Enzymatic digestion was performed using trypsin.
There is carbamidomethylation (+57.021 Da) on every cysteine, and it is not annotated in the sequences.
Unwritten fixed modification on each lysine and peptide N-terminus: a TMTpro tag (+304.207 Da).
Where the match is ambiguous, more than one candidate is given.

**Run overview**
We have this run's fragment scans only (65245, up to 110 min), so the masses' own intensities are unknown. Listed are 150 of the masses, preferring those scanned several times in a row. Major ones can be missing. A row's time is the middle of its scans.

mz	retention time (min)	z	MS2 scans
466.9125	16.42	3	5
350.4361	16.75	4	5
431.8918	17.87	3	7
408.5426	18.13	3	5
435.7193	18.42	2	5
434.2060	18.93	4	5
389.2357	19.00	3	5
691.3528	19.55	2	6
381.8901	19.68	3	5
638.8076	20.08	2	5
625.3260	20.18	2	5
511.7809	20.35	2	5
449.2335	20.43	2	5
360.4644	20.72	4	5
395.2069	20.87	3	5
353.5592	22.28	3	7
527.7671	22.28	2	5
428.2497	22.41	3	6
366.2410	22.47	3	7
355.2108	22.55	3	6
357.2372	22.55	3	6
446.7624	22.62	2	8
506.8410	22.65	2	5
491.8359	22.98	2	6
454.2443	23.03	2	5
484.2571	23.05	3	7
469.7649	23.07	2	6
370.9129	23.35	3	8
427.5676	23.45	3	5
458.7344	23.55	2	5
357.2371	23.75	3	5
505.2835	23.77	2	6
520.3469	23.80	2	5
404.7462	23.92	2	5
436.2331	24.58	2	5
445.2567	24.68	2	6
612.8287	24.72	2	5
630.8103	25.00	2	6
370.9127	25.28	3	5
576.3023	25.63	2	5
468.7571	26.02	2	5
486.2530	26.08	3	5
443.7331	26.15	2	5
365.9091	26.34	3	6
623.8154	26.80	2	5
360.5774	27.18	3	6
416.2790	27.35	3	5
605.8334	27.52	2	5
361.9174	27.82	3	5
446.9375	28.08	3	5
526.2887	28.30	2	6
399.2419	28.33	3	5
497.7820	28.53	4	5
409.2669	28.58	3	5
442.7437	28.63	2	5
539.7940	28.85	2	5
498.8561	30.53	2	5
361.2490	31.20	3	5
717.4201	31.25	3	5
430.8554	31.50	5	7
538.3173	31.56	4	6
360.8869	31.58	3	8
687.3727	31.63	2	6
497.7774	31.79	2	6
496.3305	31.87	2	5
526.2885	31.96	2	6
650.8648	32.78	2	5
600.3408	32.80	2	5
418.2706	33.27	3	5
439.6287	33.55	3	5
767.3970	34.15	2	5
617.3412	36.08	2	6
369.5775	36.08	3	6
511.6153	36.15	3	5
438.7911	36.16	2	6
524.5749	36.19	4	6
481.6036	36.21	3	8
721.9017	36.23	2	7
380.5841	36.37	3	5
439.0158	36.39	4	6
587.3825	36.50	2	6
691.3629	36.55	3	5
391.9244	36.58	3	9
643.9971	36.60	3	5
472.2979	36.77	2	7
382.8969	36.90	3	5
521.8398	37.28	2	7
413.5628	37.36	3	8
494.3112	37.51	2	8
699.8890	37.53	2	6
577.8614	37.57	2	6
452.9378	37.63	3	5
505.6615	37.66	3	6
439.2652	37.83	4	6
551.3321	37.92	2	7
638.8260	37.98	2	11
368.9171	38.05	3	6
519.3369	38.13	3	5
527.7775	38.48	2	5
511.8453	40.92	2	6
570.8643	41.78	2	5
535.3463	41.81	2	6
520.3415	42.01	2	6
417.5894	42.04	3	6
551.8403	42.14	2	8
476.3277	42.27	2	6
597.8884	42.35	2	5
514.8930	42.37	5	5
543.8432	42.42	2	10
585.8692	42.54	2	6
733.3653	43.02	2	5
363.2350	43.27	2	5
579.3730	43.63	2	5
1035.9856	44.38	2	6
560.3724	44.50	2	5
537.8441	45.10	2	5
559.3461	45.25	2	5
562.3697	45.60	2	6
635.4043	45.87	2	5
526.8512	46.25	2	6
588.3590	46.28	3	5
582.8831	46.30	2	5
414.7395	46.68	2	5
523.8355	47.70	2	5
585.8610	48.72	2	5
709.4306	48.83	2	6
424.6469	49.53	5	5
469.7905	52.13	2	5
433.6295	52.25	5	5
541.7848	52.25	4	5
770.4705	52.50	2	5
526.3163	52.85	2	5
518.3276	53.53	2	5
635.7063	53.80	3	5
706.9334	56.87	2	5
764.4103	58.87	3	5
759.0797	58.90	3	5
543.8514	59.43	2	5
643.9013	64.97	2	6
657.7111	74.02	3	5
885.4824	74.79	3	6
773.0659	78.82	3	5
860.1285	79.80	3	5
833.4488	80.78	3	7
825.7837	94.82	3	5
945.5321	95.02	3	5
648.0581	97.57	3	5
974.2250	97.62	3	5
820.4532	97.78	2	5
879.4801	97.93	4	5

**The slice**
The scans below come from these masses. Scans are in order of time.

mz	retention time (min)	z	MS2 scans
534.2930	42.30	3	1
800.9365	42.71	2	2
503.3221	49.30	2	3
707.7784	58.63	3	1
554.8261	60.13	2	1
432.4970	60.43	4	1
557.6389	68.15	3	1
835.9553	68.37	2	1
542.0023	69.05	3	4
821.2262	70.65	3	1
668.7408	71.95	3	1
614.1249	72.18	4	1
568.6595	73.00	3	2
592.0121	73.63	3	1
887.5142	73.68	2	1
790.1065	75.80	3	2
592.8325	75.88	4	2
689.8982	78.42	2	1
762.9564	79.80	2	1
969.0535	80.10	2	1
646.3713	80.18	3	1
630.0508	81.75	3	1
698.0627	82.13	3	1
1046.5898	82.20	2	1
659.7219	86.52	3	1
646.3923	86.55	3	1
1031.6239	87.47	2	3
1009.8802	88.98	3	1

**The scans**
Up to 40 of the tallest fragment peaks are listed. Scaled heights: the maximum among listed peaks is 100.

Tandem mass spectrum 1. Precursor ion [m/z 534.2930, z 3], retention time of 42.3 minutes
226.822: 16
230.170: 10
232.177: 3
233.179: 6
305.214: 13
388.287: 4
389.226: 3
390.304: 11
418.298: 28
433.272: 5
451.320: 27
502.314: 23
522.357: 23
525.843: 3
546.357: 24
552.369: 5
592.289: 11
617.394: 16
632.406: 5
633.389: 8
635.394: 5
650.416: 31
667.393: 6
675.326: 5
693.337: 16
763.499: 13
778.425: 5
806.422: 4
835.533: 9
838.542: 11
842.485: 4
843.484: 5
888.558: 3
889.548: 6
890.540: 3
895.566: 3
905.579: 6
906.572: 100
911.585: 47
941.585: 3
Identified fragments: 451.320 -> y1, 552.369 -> y2, 667.393 -> y3, 592.289 -> b3, 693.337 -> b4, 806.422 -> b5, 778.425 -> y4-NH3, 389.226 -> y4-H2O(2+), 675.326 -> b4-H2O, 305.214 -> intact tag
Leading candidate: DGDTIQDTK [very high, 99%]

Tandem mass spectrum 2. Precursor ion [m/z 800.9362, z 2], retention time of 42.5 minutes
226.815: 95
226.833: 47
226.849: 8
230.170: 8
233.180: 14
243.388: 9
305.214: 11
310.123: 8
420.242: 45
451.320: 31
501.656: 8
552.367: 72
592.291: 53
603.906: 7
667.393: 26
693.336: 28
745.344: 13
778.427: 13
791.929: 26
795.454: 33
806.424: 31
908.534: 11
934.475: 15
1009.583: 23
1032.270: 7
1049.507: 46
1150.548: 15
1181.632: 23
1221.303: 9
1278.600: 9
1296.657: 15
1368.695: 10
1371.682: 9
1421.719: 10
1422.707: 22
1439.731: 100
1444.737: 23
Same neutral mass as scan 1, in a different charge state and at about the same time. The peaks in common include that scan's b3, b4, b5, y1, y2 and y3.
Identified fragments: 451.320 -> y1, 552.367 -> y2, 667.393 -> y3, 795.454 -> y4, 908.534 -> y5, 1009.583 -> y6, 1181.632 -> y8, 420.242 -> b1, 592.291 -> b3, 693.336 -> b4, 806.424 -> b5, 934.475 -> b6, 1049.507 -> b7, 1150.548 -> b8, 778.427 -> y4-NH3, 791.929 -> prec-H2O(2+), 305.214 -> intact tag
Leading candidate: DGDTIQDTK [very high, 99%]

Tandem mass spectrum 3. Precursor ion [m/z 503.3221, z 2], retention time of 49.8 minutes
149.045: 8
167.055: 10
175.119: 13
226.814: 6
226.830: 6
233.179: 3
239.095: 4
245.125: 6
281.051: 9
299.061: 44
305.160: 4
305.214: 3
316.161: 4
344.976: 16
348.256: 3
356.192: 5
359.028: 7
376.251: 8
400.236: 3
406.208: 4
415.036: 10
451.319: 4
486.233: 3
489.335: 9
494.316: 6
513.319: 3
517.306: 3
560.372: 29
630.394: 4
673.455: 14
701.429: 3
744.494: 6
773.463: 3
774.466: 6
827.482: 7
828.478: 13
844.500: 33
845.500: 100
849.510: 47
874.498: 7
Identified fragments: 175.119 -> y1, 517.306 -> y5, 630.394 -> y6, 376.251 -> b1, 489.335 -> b2, 560.372 -> b3, 673.455 -> b4, 744.494 -> b5, 245.125 -> y2-NH3, 316.161 -> y3-NH3, 348.256 -> a1, 494.316 -> prec-H2O(2+), 305.214 -> intact tag
Leading candidate: ALAIASR [very high, 99%]

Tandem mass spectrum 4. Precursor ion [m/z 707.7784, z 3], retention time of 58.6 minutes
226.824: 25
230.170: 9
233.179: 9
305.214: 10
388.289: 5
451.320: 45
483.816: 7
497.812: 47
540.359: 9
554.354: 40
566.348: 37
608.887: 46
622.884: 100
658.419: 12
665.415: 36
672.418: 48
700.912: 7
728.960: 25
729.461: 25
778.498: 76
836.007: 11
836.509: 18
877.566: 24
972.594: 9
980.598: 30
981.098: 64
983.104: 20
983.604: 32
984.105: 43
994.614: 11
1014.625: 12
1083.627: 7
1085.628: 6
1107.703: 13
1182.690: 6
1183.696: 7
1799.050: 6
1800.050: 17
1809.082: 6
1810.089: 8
Identified fragments: 451.320 -> y1, 566.348 -> y2, 665.415 -> y3, 778.498 -> y4, 877.566 -> y5, 1014.625 -> y6, 994.614 -> b3, 497.812 -> b3(2+), 1107.703 -> b4, 554.354 -> b4(2+), 622.884 -> b5(2+), 672.418 -> b6(2+), 728.960 -> b7(2+), 836.007 -> b9(2+), 305.214 -> intact tag, 729.461 -> b7(2+) 13C, 836.509 -> b9(2+) 13C
Leading candidate: KQEIHVLVDK [moderate, 65%]; alternatively KQEIHVIVDK [very low, 35%]
These differ only by I and L, which have the same mass.

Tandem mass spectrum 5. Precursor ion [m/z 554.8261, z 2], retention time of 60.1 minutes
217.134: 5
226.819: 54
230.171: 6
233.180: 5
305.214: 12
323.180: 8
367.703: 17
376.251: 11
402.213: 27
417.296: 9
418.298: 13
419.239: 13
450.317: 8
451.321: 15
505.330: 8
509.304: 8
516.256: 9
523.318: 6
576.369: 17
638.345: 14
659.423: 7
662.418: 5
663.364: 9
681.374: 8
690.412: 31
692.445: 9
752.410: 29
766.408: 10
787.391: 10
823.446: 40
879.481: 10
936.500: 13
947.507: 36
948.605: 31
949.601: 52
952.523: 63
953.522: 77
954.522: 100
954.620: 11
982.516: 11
Identified fragments: 419.239 -> y3, 505.330 -> b2, 576.369 -> b3, 690.412 -> b4, 402.213 -> y3-NH3, 516.256 -> y4-NH3, 662.418 -> a4, 305.214 -> intact tag
Leading candidate: SLANPFR [high, 90%]

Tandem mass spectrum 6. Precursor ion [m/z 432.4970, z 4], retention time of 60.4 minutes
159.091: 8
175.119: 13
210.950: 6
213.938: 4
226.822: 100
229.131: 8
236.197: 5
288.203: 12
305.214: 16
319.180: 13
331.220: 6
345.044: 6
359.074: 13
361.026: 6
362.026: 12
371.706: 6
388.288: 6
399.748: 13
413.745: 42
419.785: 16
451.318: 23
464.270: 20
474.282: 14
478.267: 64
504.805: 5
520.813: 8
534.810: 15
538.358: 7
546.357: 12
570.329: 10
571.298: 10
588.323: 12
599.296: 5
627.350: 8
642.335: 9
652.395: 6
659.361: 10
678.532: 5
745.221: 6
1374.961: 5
Identified fragments: 175.119 -> y1, 288.203 -> y2, 474.282 -> y3, 588.323 -> y4, 659.361 -> y5, 413.745 -> b4(2+), 478.267 -> b5(2+), 319.180 -> b5(3+), 534.810 -> b6(2+), 570.329 -> b7(2+), 627.350 -> b8(2+), 229.131 -> y3-NH3(2+), 571.298 -> y4-NH3, 642.335 -> y5-NH3, 159.091 -> Imm-W, 305.214 -> intact tag
Leading candidate: ERVHELANWLR [very high, 99%]

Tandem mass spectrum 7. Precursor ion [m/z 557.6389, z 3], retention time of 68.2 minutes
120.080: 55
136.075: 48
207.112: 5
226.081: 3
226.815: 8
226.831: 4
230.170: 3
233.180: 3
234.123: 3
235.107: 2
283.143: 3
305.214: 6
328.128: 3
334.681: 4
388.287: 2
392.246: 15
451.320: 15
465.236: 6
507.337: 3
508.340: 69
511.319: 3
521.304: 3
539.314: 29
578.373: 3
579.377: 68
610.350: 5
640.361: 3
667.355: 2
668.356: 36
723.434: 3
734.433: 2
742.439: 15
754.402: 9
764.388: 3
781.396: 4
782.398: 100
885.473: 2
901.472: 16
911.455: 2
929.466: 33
Identified fragments: 451.320 -> y1, 508.340 -> y2, 579.377 -> y3, 742.439 -> y4, 392.246 -> b1, 539.314 -> b2, 668.356 -> b3, 782.398 -> b4, 929.466 -> b5, 521.304 -> b2-H2O, 764.388 -> b4-H2O, 911.455 -> b5-H2O, 511.319 -> a2, 640.361 -> a3, 754.402 -> a4, 901.472 -> a5, 207.112 -> internal-YA-CO, 235.107 -> internal-YA, 120.080 -> Imm-F, 136.075 -> Imm-Y, 305.214 -> intact tag
Leading candidate: SFENFYAGK [very high, 99%]

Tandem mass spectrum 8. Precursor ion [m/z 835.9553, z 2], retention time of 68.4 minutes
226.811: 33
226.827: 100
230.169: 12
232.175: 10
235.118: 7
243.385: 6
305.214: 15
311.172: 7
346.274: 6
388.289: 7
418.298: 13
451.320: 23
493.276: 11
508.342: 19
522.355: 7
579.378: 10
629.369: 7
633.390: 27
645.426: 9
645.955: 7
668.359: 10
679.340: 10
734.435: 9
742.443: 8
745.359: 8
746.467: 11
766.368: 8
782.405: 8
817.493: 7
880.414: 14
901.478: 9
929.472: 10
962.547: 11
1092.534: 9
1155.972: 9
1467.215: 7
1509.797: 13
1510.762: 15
Same neutral mass as scan 7, at another charge and at about the same time. Shared peaks include that scan's b3, b4, b5, y1, y2, y3 and y4.
Identified fragments: 451.320 -> y1, 508.342 -> y2, 579.378 -> y3, 742.443 -> y4, 668.359 -> b3, 782.405 -> b4, 929.472 -> b5, 1092.534 -> b6, 901.478 -> a5, 305.214 -> intact tag
Leading candidate: SFENFYAGK [very high, 99%]

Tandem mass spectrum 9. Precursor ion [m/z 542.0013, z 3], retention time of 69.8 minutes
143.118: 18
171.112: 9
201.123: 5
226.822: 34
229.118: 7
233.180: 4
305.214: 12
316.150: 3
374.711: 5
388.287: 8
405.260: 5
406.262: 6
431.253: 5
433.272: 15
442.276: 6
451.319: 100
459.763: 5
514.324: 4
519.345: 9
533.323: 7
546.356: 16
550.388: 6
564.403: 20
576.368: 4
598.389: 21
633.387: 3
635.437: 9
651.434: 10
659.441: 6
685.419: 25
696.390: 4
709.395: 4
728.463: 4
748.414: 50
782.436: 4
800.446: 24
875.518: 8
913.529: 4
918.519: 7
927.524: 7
Identified fragments: 451.319 -> y1, 564.403 -> y2, 635.437 -> y3, 406.262 -> b1, 519.345 -> b2, 576.368 -> b3, 633.387 -> b4, 748.414 -> b5, 918.519 -> b7, 143.118 -> internal-LG-CO, 171.112 -> internal-LG, 201.123 -> internal-DL-CO, 229.118 -> internal-DL, 305.214 -> intact tag
Leading candidate: TLGGDLGAAIK [very high, 99%]

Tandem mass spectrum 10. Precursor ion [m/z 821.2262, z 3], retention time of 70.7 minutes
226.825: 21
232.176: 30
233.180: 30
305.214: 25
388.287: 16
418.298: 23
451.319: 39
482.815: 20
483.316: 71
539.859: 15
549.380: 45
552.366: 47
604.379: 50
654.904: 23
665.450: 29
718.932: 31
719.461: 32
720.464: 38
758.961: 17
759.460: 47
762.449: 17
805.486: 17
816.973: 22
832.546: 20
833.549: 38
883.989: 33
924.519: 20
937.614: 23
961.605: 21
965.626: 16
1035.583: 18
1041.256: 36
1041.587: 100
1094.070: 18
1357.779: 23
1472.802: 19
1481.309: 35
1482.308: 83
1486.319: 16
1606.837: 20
Identified fragments: nothing assigned
Leading candidate: none found

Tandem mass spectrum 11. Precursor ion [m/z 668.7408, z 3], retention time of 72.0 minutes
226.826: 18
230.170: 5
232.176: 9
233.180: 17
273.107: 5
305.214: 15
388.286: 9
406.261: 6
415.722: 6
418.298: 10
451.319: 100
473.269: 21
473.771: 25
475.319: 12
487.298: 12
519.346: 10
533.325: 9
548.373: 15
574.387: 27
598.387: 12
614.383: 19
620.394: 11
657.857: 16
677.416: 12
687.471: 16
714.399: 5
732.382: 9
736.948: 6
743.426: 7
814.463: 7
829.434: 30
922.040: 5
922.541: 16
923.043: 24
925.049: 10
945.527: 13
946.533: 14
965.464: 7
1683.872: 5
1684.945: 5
Identified fragments: 487.298 -> y4, 418.298 -> b1, 533.325 -> b2, 305.214 -> intact tag
Leading candidate: LDNPILKDVNVR [high, 85%]; alternatively anything else [very low, 15%]
Likely also present: IGVLTSGGDAPGMNAAIR, 3+, precursor 668.70. Ions: 475.319 -> b2, 574.387 -> b3, 687.471 -> b4, 732.382 -> y7, 829.434 -> y8

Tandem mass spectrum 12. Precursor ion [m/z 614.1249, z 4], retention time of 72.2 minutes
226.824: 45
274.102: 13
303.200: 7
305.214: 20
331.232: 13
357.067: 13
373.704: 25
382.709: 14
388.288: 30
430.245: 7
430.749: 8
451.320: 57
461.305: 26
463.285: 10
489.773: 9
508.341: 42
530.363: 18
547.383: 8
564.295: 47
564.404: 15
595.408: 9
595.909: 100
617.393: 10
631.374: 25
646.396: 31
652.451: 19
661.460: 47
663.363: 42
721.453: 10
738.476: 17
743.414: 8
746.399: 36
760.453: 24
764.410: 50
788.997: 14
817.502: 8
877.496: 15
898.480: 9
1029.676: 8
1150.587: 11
Identified fragments: 451.320 -> y1, 564.404 -> y2, 661.460 -> y3, 331.232 -> y3(2+), 547.383 -> y4(2+), 595.909 -> y5(2+), 652.451 -> y6(2+), 738.476 -> y8(2+), 788.997 -> y9(2+), 564.295 -> b3, 663.363 -> b4, 764.410 -> b5, 877.496 -> b6, 1150.587 -> b9, 746.399 -> b5-H2O, 274.102 -> internal-TGD, 530.363 -> internal-PK, 305.214 -> intact tag
Leading candidate: SGDVTLTGDLPKPLK [very high, 99%]

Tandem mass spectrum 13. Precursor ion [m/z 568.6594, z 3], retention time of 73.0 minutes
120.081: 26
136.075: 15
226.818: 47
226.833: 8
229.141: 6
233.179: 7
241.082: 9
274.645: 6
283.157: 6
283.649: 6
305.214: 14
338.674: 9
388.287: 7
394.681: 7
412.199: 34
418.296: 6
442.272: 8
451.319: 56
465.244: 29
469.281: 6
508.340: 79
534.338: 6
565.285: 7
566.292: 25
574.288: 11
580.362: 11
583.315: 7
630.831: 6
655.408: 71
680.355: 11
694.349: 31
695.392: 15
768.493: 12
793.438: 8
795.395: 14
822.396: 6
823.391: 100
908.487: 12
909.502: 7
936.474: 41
Identified fragments: 451.319 -> y1, 508.340 -> y2, 655.408 -> y3, 768.493 -> y4, 465.244 -> b1, 566.292 -> b2, 694.349 -> b3, 823.391 -> b4, 936.474 -> b5, 795.395 -> a4, 908.487 -> a5, 120.081 -> Imm-F, 305.214 -> intact tag
Leading candidate: CTQELLFGK [very high, 99%]

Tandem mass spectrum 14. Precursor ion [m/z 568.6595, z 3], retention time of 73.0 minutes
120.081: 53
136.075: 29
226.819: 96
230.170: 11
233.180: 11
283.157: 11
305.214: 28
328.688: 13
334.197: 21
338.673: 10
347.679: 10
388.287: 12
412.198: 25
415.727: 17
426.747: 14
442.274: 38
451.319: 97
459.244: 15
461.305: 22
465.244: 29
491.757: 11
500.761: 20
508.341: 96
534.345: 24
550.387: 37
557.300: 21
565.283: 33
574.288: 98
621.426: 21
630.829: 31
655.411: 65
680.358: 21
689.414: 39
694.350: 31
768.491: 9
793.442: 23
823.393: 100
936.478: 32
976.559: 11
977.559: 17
Same precursor as scan 13 and at about the same time. The peaks in common include that scan's b1, b3, b4, b5, y1, y2, y3 and y4.
Identified fragments: 451.319 -> y1, 508.341 -> y2, 655.411 -> y3, 768.491 -> y4, 465.244 -> b1, 694.350 -> b3, 823.393 -> b4, 936.478 -> b5, 120.081 -> Imm-F, 305.214 -> intact tag
Leading candidate: CTQELLFGK [very high, 99%]

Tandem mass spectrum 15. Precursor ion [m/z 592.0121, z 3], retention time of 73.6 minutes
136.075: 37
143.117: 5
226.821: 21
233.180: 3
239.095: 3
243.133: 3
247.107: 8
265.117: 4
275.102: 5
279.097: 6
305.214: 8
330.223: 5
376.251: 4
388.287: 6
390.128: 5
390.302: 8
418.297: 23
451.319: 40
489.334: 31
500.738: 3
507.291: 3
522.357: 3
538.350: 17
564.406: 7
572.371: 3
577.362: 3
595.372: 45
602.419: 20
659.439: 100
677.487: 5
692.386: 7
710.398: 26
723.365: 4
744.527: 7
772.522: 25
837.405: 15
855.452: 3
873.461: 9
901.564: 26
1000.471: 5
Identified fragments: 451.319 -> y1, 538.350 -> y2, 595.372 -> y3, 710.398 -> y4, 873.461 -> y5, 418.297 -> b1, 489.334 -> b2, 602.419 -> b3, 659.439 -> b4, 772.522 -> b5, 901.564 -> b6, 577.362 -> y3-H2O, 692.386 -> y4-H2O, 855.452 -> y5-H2O, 390.302 -> a1, 744.527 -> a5, 243.133 -> internal-IE, 279.097 -> internal-YD, 136.075 -> Imm-Y, 305.214 -> intact tag
Leading candidate: IALGIEYDGSK [very high, 99%]
Likely also present: AMSENYVLLK, 3+, precursor 592.68. Ions: 507.291 -> b2, 564.406 -> y2, 677.487 -> y3, 723.365 -> b4, 837.405 -> b5, 1000.471 -> b6

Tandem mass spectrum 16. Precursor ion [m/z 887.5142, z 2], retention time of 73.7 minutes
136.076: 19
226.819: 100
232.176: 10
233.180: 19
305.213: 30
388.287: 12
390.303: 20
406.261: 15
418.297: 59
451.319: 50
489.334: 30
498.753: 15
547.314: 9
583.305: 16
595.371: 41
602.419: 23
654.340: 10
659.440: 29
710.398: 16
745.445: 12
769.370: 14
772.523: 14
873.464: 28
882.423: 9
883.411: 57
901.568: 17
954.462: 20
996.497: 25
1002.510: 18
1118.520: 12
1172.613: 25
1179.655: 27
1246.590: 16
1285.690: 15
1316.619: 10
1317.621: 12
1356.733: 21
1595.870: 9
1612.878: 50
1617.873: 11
Same neutral mass as scan 15, at another charge and at about the same time. Recurring here: that scan's b3, b4, b5, b6, y1, y3, y4 and y5.
Identified fragments: 451.319 -> y1, 595.371 -> y3, 710.398 -> y4, 873.464 -> y5, 1002.510 -> y6, 1172.613 -> y8, 1285.690 -> y9, 1356.733 -> y10, 418.297 -> b1, 489.334 -> b2, 602.419 -> b3, 659.440 -> b4, 772.523 -> b5, 901.568 -> b6, 1179.655 -> b8, 390.303 -> a1, 136.076 -> Imm-Y, 305.213 -> intact tag
Leading candidate: IALGIEYDGSK [very high, 99%]

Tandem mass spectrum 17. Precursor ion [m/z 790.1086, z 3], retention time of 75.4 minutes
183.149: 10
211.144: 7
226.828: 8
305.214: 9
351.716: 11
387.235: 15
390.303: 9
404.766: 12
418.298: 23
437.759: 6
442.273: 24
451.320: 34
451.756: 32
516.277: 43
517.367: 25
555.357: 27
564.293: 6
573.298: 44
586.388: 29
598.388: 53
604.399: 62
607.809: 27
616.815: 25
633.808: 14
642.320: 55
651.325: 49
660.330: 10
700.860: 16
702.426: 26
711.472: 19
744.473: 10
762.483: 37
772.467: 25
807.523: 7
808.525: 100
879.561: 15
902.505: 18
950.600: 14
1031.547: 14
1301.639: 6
Identified fragments: 451.320 -> y1, 598.388 -> y2, 711.472 -> y3, 808.525 -> y4, 404.766 -> y4(2+), 879.561 -> y5, 950.600 -> y6, 442.273 -> b1, 555.357 -> b2, 702.426 -> b3, 351.716 -> b3(2+), 387.235 -> b4(2+), 902.505 -> b5, 451.756 -> b5(2+), 1031.547 -> b6, 516.277 -> b6(2+), 573.298 -> b7(2+), 616.815 -> b8(2+), 660.330 -> b9(2+), 564.293 -> b7-H2O(2+), 607.809 -> b8-H2O(2+), 1301.639 -> b9-H2O, 651.325 -> b9-H2O(2+), 700.860 -> b10-H2O(2+), 183.149 -> internal-PL-CO, 211.144 -> internal-PL, 305.214 -> intact tag
Leading candidate: HIFAEENSSVAAPLFK [very high, 99%]

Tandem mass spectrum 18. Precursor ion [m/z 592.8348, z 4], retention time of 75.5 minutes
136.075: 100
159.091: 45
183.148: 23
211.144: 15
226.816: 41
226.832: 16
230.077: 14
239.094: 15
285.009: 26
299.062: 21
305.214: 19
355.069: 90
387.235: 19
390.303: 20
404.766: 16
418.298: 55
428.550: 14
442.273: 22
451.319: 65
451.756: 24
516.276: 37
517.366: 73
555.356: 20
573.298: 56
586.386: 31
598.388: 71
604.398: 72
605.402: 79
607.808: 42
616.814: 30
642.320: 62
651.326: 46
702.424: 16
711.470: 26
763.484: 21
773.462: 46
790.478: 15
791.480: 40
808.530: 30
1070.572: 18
The same neutral mass as scan 17, in a different charge state and at about the same time. Recurring here: scan 17's b6(2+), b7(2+), b8(2+), y1, y2, y3, y4 and y4(2+).
Identified fragments: 451.319 -> y1, 598.388 -> y2, 711.470 -> y3, 808.530 -> y4, 404.766 -> y4(2+), 442.273 -> b1, 555.356 -> b2, 702.424 -> b3, 773.462 -> b4, 387.235 -> b4(2+), 451.756 -> b5(2+), 516.276 -> b6(2+), 573.298 -> b7(2+), 616.814 -> b8(2+), 607.808 -> b8-H2O(2+), 651.326 -> b9-H2O(2+), 305.214 -> intact tag
Leading candidate: HIFAEENSSVAAPLFK [very high, 99%]

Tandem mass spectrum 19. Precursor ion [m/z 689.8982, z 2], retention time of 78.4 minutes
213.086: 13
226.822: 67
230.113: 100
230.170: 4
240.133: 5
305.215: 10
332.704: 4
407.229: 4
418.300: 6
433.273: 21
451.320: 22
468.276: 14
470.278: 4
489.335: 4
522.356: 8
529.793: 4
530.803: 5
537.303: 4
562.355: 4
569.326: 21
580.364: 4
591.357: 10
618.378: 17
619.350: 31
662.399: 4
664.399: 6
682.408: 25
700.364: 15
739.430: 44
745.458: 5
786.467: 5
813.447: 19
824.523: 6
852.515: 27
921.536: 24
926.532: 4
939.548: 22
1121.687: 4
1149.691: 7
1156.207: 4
Identified fragments: 230.113 -> y2, 468.276 -> b1, 569.326 -> b2, 682.408 -> b3, 739.430 -> b4, 852.515 -> b5, 939.548 -> b6, 1149.691 -> b8, 213.086 -> y2-NH3, 664.399 -> b3-H2O, 921.536 -> b6-H2O, 824.523 -> a5, 1121.687 -> a8, 305.215 -> intact tag
Leading candidate: YTIGISPIPN [very high, 99%]

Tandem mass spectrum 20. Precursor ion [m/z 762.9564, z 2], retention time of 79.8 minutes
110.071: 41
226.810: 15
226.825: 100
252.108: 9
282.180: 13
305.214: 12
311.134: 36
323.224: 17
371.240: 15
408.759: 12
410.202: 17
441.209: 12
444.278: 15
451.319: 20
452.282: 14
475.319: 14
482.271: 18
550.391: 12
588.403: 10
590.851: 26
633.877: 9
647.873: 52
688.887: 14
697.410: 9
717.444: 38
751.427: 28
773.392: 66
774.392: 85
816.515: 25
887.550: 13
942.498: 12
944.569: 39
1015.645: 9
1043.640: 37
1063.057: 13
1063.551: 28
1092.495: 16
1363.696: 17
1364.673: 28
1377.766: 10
Identified fragments: 482.271 -> y4, 475.319 -> b2, 588.403 -> b3, 717.444 -> b4, 816.515 -> b5, 887.550 -> b6, 944.569 -> b7, 1043.640 -> b8, 590.851 -> b9(2+), 647.873 -> b10(2+), 697.410 -> b11(2+), 1015.645 -> a8, 110.071 -> Imm-H, 305.214 -> intact tag
Leading candidate: AVLEVAGVHNVL [very high, 99%]

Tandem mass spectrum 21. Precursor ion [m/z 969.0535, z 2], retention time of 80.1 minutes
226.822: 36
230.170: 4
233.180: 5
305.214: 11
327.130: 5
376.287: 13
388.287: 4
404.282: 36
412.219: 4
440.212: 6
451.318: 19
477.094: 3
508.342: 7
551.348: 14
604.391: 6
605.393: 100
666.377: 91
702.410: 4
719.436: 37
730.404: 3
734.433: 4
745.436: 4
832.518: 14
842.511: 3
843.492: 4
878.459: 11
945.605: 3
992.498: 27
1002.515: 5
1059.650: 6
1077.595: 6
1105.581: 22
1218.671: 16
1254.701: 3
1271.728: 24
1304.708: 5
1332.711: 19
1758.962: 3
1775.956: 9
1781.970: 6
Identified fragments: 451.318 -> y1, 508.342 -> y2, 605.393 -> y3, 719.436 -> y4, 832.518 -> y5, 945.605 -> y6, 1059.650 -> y7, 1271.728 -> y9, 404.282 -> b1, 551.348 -> b2, 666.377 -> b3, 878.459 -> b5, 992.498 -> b6, 1105.581 -> b7, 1218.671 -> b8, 1332.711 -> b9, 702.410 -> y4-NH3, 1254.701 -> y9-NH3, 376.287 -> a1, 1077.595 -> a7, 1304.708 -> a9, 327.130 -> internal-PDN, 440.212 -> internal-PDNI, 305.214 -> intact tag
Leading candidate: VFDPDNIINPGK [very high, 99%]

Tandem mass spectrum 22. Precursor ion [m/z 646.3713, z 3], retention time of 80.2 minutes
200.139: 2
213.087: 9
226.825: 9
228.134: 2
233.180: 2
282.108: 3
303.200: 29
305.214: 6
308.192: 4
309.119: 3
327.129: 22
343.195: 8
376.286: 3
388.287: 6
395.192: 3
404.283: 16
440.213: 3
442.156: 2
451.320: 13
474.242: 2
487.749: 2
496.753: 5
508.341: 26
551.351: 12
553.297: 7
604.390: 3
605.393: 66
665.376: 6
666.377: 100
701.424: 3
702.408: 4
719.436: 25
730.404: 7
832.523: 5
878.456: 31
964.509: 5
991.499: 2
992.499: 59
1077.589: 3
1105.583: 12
Same neutral mass as scan 21, at another charge and at about the same time. Recurring here: that scan's b5, b6, b7, y1, y2, y3, y4 and y5.
Identified fragments: 451.320 -> y1, 508.341 -> y2, 605.393 -> y3, 303.200 -> y3(2+), 719.436 -> y4, 832.523 -> y5, 404.283 -> b1, 551.351 -> b2, 666.377 -> b3, 878.456 -> b5, 992.499 -> b6, 1105.583 -> b7, 701.424 -> y4-H2O, 702.408 -> y4-NH3, 376.286 -> a1, 964.509 -> a6, 1077.589 -> a7, 200.139 -> internal-NI-CO, 213.087 -> internal-DP, 228.134 -> internal-NI, 327.129 -> internal-PDN, 440.213 -> internal-PDNI, 442.156 -> internal-DPDN, 553.297 -> internal-PDNII, 305.214 -> intact tag
Leading candidate: VFDPDNIINPGK [very high, 99%]

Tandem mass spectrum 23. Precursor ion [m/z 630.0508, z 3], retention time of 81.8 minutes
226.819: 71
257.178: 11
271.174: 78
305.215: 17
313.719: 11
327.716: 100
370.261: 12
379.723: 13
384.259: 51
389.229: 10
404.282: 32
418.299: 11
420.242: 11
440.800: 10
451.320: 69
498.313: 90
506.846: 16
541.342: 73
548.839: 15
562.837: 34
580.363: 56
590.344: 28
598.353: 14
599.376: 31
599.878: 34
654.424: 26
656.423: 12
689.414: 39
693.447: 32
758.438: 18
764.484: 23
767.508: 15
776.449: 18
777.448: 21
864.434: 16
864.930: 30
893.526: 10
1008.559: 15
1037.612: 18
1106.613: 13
Identified fragments: 451.320 -> y1, 580.363 -> y2, 693.447 -> y3, 764.484 -> y4, 893.526 -> y5, 1008.559 -> y6, 404.282 -> b1, 541.342 -> b2, 271.174 -> b2(2+), 654.424 -> b3, 327.716 -> b3(2+), 767.508 -> b4, 384.259 -> b4(2+), 440.800 -> b5(2+), 498.313 -> b6(2+), 562.837 -> b7(2+), 598.353 -> b8(2+), 305.215 -> intact tag
Leading candidate: VHLLLDEALQ(deam)K [very high, 99%]

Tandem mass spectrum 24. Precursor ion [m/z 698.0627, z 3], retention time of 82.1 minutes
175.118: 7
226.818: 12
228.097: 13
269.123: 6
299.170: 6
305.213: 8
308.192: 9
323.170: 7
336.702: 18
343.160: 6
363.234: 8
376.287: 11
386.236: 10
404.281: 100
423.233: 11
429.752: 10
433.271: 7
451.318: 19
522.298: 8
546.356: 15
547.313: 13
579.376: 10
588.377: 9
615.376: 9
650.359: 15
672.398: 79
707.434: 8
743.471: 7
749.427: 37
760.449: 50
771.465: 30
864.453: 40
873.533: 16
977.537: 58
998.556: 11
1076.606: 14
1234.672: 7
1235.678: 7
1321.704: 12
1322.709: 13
Identified fragments: 175.118 -> y1, 423.233 -> y3, 522.298 -> y4, 650.359 -> y5, 749.427 -> y6, 864.453 -> y7, 977.537 -> y8, 1076.606 -> y9, 1234.672 -> y11, 1321.704 -> y12, 404.281 -> b1, 615.376 -> b3, 672.398 -> b4, 771.465 -> b5, 998.556 -> b8-H2O, 376.287 -> a1, 743.471 -> a5, 269.123 -> internal-PNG, 343.160 -> internal-DVQ, 305.213 -> intact tag, 1235.678 -> y11 13C, 1322.709 -> y12 13C
Leading candidate: VPNGVSGTVIDVQVFTR [very high, 99%]

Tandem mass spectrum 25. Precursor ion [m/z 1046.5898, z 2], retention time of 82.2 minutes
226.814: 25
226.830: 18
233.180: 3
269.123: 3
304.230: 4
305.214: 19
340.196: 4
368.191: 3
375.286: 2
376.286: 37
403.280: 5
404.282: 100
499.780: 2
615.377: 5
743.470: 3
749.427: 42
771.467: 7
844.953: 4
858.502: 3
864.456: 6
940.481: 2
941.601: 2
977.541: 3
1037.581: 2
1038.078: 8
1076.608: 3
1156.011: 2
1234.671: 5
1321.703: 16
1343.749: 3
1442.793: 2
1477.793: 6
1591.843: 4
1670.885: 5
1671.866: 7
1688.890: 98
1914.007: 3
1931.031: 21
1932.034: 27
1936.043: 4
The same neutral mass as scan 24, at another charge and at about the same time. The peaks in common include that scan's b3, b5, y6, y7, y8, y9, y11 and y12.
Identified fragments: 749.427 -> y6, 864.456 -> y7, 977.541 -> y8, 1076.608 -> y9, 1234.671 -> y11, 1321.703 -> y12, 1477.793 -> y14, 1591.843 -> y15, 1688.890 -> y16, 844.953 -> y16(2+), 404.282 -> b1, 615.377 -> b3, 771.467 -> b5, 858.502 -> b6, 1343.749 -> b11, 1670.885 -> y16-H2O, 1671.866 -> y16-NH3, 376.286 -> a1, 743.470 -> a5, 1037.581 -> prec-H2O(2+), 1038.078 -> prec-NH3(2+), 269.123 -> internal-PNG, 368.191 -> internal-PNGV, 305.214 -> intact tag
Leading candidate: VPNGVSGTVIDVQVFTR [very high, 99%]

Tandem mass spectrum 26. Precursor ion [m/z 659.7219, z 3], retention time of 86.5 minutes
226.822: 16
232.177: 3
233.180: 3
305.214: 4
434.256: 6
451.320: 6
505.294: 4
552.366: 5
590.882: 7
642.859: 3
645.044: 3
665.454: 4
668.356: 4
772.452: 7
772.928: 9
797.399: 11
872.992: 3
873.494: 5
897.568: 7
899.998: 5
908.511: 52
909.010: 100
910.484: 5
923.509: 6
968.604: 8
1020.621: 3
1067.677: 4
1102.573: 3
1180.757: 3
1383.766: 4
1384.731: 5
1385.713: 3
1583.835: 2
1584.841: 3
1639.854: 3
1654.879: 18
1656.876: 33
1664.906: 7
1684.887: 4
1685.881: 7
Identified fragments: nothing assigned
Leading candidate: none found

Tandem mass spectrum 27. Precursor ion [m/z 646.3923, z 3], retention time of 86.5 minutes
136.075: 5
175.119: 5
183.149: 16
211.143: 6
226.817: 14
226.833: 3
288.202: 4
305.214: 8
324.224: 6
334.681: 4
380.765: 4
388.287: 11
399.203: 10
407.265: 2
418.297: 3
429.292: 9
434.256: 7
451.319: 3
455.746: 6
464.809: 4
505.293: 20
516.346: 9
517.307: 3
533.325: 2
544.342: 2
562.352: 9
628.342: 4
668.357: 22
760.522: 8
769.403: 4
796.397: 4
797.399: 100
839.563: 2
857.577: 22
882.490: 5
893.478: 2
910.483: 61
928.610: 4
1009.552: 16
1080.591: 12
Identified fragments: 451.319 -> y1, 324.224 -> y3(2+), 760.522 -> y4, 380.765 -> y4(2+), 857.577 -> y5, 429.292 -> y5(2+), 928.610 -> y6, 464.809 -> y6(2+), 434.256 -> b1, 505.293 -> b2, 668.357 -> b3, 797.399 -> b4, 910.483 -> b5, 1009.552 -> b6, 1080.591 -> b7, 516.346 -> y2-H2O, 839.563 -> y5-H2O, 769.403 -> a4, 882.490 -> a5, 183.149 -> internal-PI-CO, 211.143 -> internal-PI, 407.265 -> internal-PILT(-h2o), 136.075 -> Imm-Y, 305.214 -> intact tag
Leading candidate: EAYELVAPILT(-h2o)K [high, 90%]

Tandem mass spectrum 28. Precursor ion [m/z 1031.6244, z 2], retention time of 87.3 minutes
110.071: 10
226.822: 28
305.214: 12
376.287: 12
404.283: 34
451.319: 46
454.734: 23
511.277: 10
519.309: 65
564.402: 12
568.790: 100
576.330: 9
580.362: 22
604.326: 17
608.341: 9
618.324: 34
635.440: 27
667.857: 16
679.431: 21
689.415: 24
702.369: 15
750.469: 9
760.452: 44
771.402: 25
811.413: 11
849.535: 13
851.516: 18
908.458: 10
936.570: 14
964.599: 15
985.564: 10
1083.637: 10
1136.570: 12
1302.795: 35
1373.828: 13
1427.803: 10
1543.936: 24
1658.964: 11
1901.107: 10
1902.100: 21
Identified fragments: 451.319 -> y1, 564.402 -> y2, 635.440 -> y3, 750.469 -> y4, 851.516 -> y5, 964.599 -> y6, 1302.795 -> y10, 1373.828 -> y11, 1543.936 -> y13, 1658.964 -> y14, 404.283 -> b1, 519.309 -> b2, 576.330 -> b3, 689.415 -> b4, 760.452 -> b5, 985.564 -> b8, 1427.803 -> b12, 376.287 -> a1, 305.214 -> intact tag
Leading candidate: VN(deam)GIAPGAILTDALK [very high, 99%]

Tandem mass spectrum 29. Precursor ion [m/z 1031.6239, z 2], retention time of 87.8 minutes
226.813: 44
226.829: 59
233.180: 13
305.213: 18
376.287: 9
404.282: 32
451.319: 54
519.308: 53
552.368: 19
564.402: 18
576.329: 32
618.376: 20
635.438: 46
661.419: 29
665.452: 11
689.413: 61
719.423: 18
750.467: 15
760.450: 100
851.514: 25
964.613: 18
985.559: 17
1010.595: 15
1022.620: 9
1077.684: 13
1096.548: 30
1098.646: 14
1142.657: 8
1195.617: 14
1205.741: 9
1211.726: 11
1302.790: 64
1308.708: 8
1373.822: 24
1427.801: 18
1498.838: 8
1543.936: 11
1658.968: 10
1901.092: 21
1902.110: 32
Same precursor as scan 28 and at about the same time. Recurring here: that scan's y2, y3, y4, y5, y10, y11, y13 and y14.
Identified fragments: 451.319 -> y1, 564.402 -> y2, 635.438 -> y3, 750.467 -> y4, 851.514 -> y5, 1077.684 -> y7, 1205.741 -> y9, 1302.790 -> y10, 1373.822 -> y11, 1543.936 -> y13, 1658.968 -> y14, 404.282 -> b1, 519.308 -> b2, 576.329 -> b3, 689.413 -> b4, 760.450 -> b5, 985.559 -> b8, 1098.646 -> b9, 1211.726 -> b10, 1427.801 -> b12, 1498.838 -> b13, 376.287 -> a1, 661.419 -> a4, 1022.620 -> prec-H2O(2+), 305.213 -> intact tag
Leading candidate: VN(deam)GIAPGAILTDALK [very high, 99%]

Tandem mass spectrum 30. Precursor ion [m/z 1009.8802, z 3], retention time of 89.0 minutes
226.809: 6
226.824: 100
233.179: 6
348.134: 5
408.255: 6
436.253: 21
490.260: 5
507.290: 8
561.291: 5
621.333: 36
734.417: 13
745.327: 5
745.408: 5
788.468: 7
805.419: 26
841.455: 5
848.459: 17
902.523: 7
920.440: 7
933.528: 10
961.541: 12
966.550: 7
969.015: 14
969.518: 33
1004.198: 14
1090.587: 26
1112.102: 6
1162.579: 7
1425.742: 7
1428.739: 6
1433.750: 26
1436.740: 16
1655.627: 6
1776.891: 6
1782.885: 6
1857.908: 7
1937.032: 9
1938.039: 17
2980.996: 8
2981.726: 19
Identified fragments: 490.260 -> y4, 561.291 -> y5, 805.419 -> y7, 920.440 -> y8, 1162.579 -> y10, 841.455 -> y12(2+), 1937.032 -> y15, 969.015 -> y15(2+), 436.253 -> b1, 507.290 -> b2, 621.333 -> b3, 734.417 -> b4, 848.459 -> b5, 961.541 -> b6, 1090.587 -> b7, 408.255 -> a1, 969.518 -> y15(2+) 13C, 1938.039 -> y15 13C
Leading candidate: MANINLEPGTSKLEDMIASVER with an M+1 precursor [very high, 99%]

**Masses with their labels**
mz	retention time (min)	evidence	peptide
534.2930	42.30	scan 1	DGDTIQDTK
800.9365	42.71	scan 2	DGDTIQDTK
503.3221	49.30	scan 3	ALAIASR
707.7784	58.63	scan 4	KQEIHVLVDK (I or L uncertain)
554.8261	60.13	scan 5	SLANPFR
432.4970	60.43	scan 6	ERVHELANWLR
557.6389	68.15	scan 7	SFENFYAGK
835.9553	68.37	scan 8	SFENFYAGK
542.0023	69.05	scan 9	TLGGDLGAAIK
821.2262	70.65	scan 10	unknown
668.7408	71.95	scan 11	LDNPILKDVNVR
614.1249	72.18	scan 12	SGDVTLTGDLPKPLK
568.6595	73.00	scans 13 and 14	CTQELLFGK
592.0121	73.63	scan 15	IALGIEYDGSK
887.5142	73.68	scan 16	IALGIEYDGSK
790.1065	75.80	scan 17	HIFAEENSSVAAPLFK
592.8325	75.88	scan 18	HIFAEENSSVAAPLFK
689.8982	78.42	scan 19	YTIGISPIPN
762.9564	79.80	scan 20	AVLEVAGVHNVL
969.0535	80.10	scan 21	VFDPDNIINPGK
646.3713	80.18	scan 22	VFDPDNIINPGK
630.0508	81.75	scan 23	VHLLLDEALQ(deam)K
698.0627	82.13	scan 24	VPNGVSGTVIDVQVFTR
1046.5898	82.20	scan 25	VPNGVSGTVIDVQVFTR
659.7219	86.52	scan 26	unknown
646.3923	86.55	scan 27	EAYELVAPILT(-h2o)K
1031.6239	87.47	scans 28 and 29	VN(deam)GIAPGAILTDALK
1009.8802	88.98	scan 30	MANINLEPGTSKLEDMIASVER with an M+1 precursor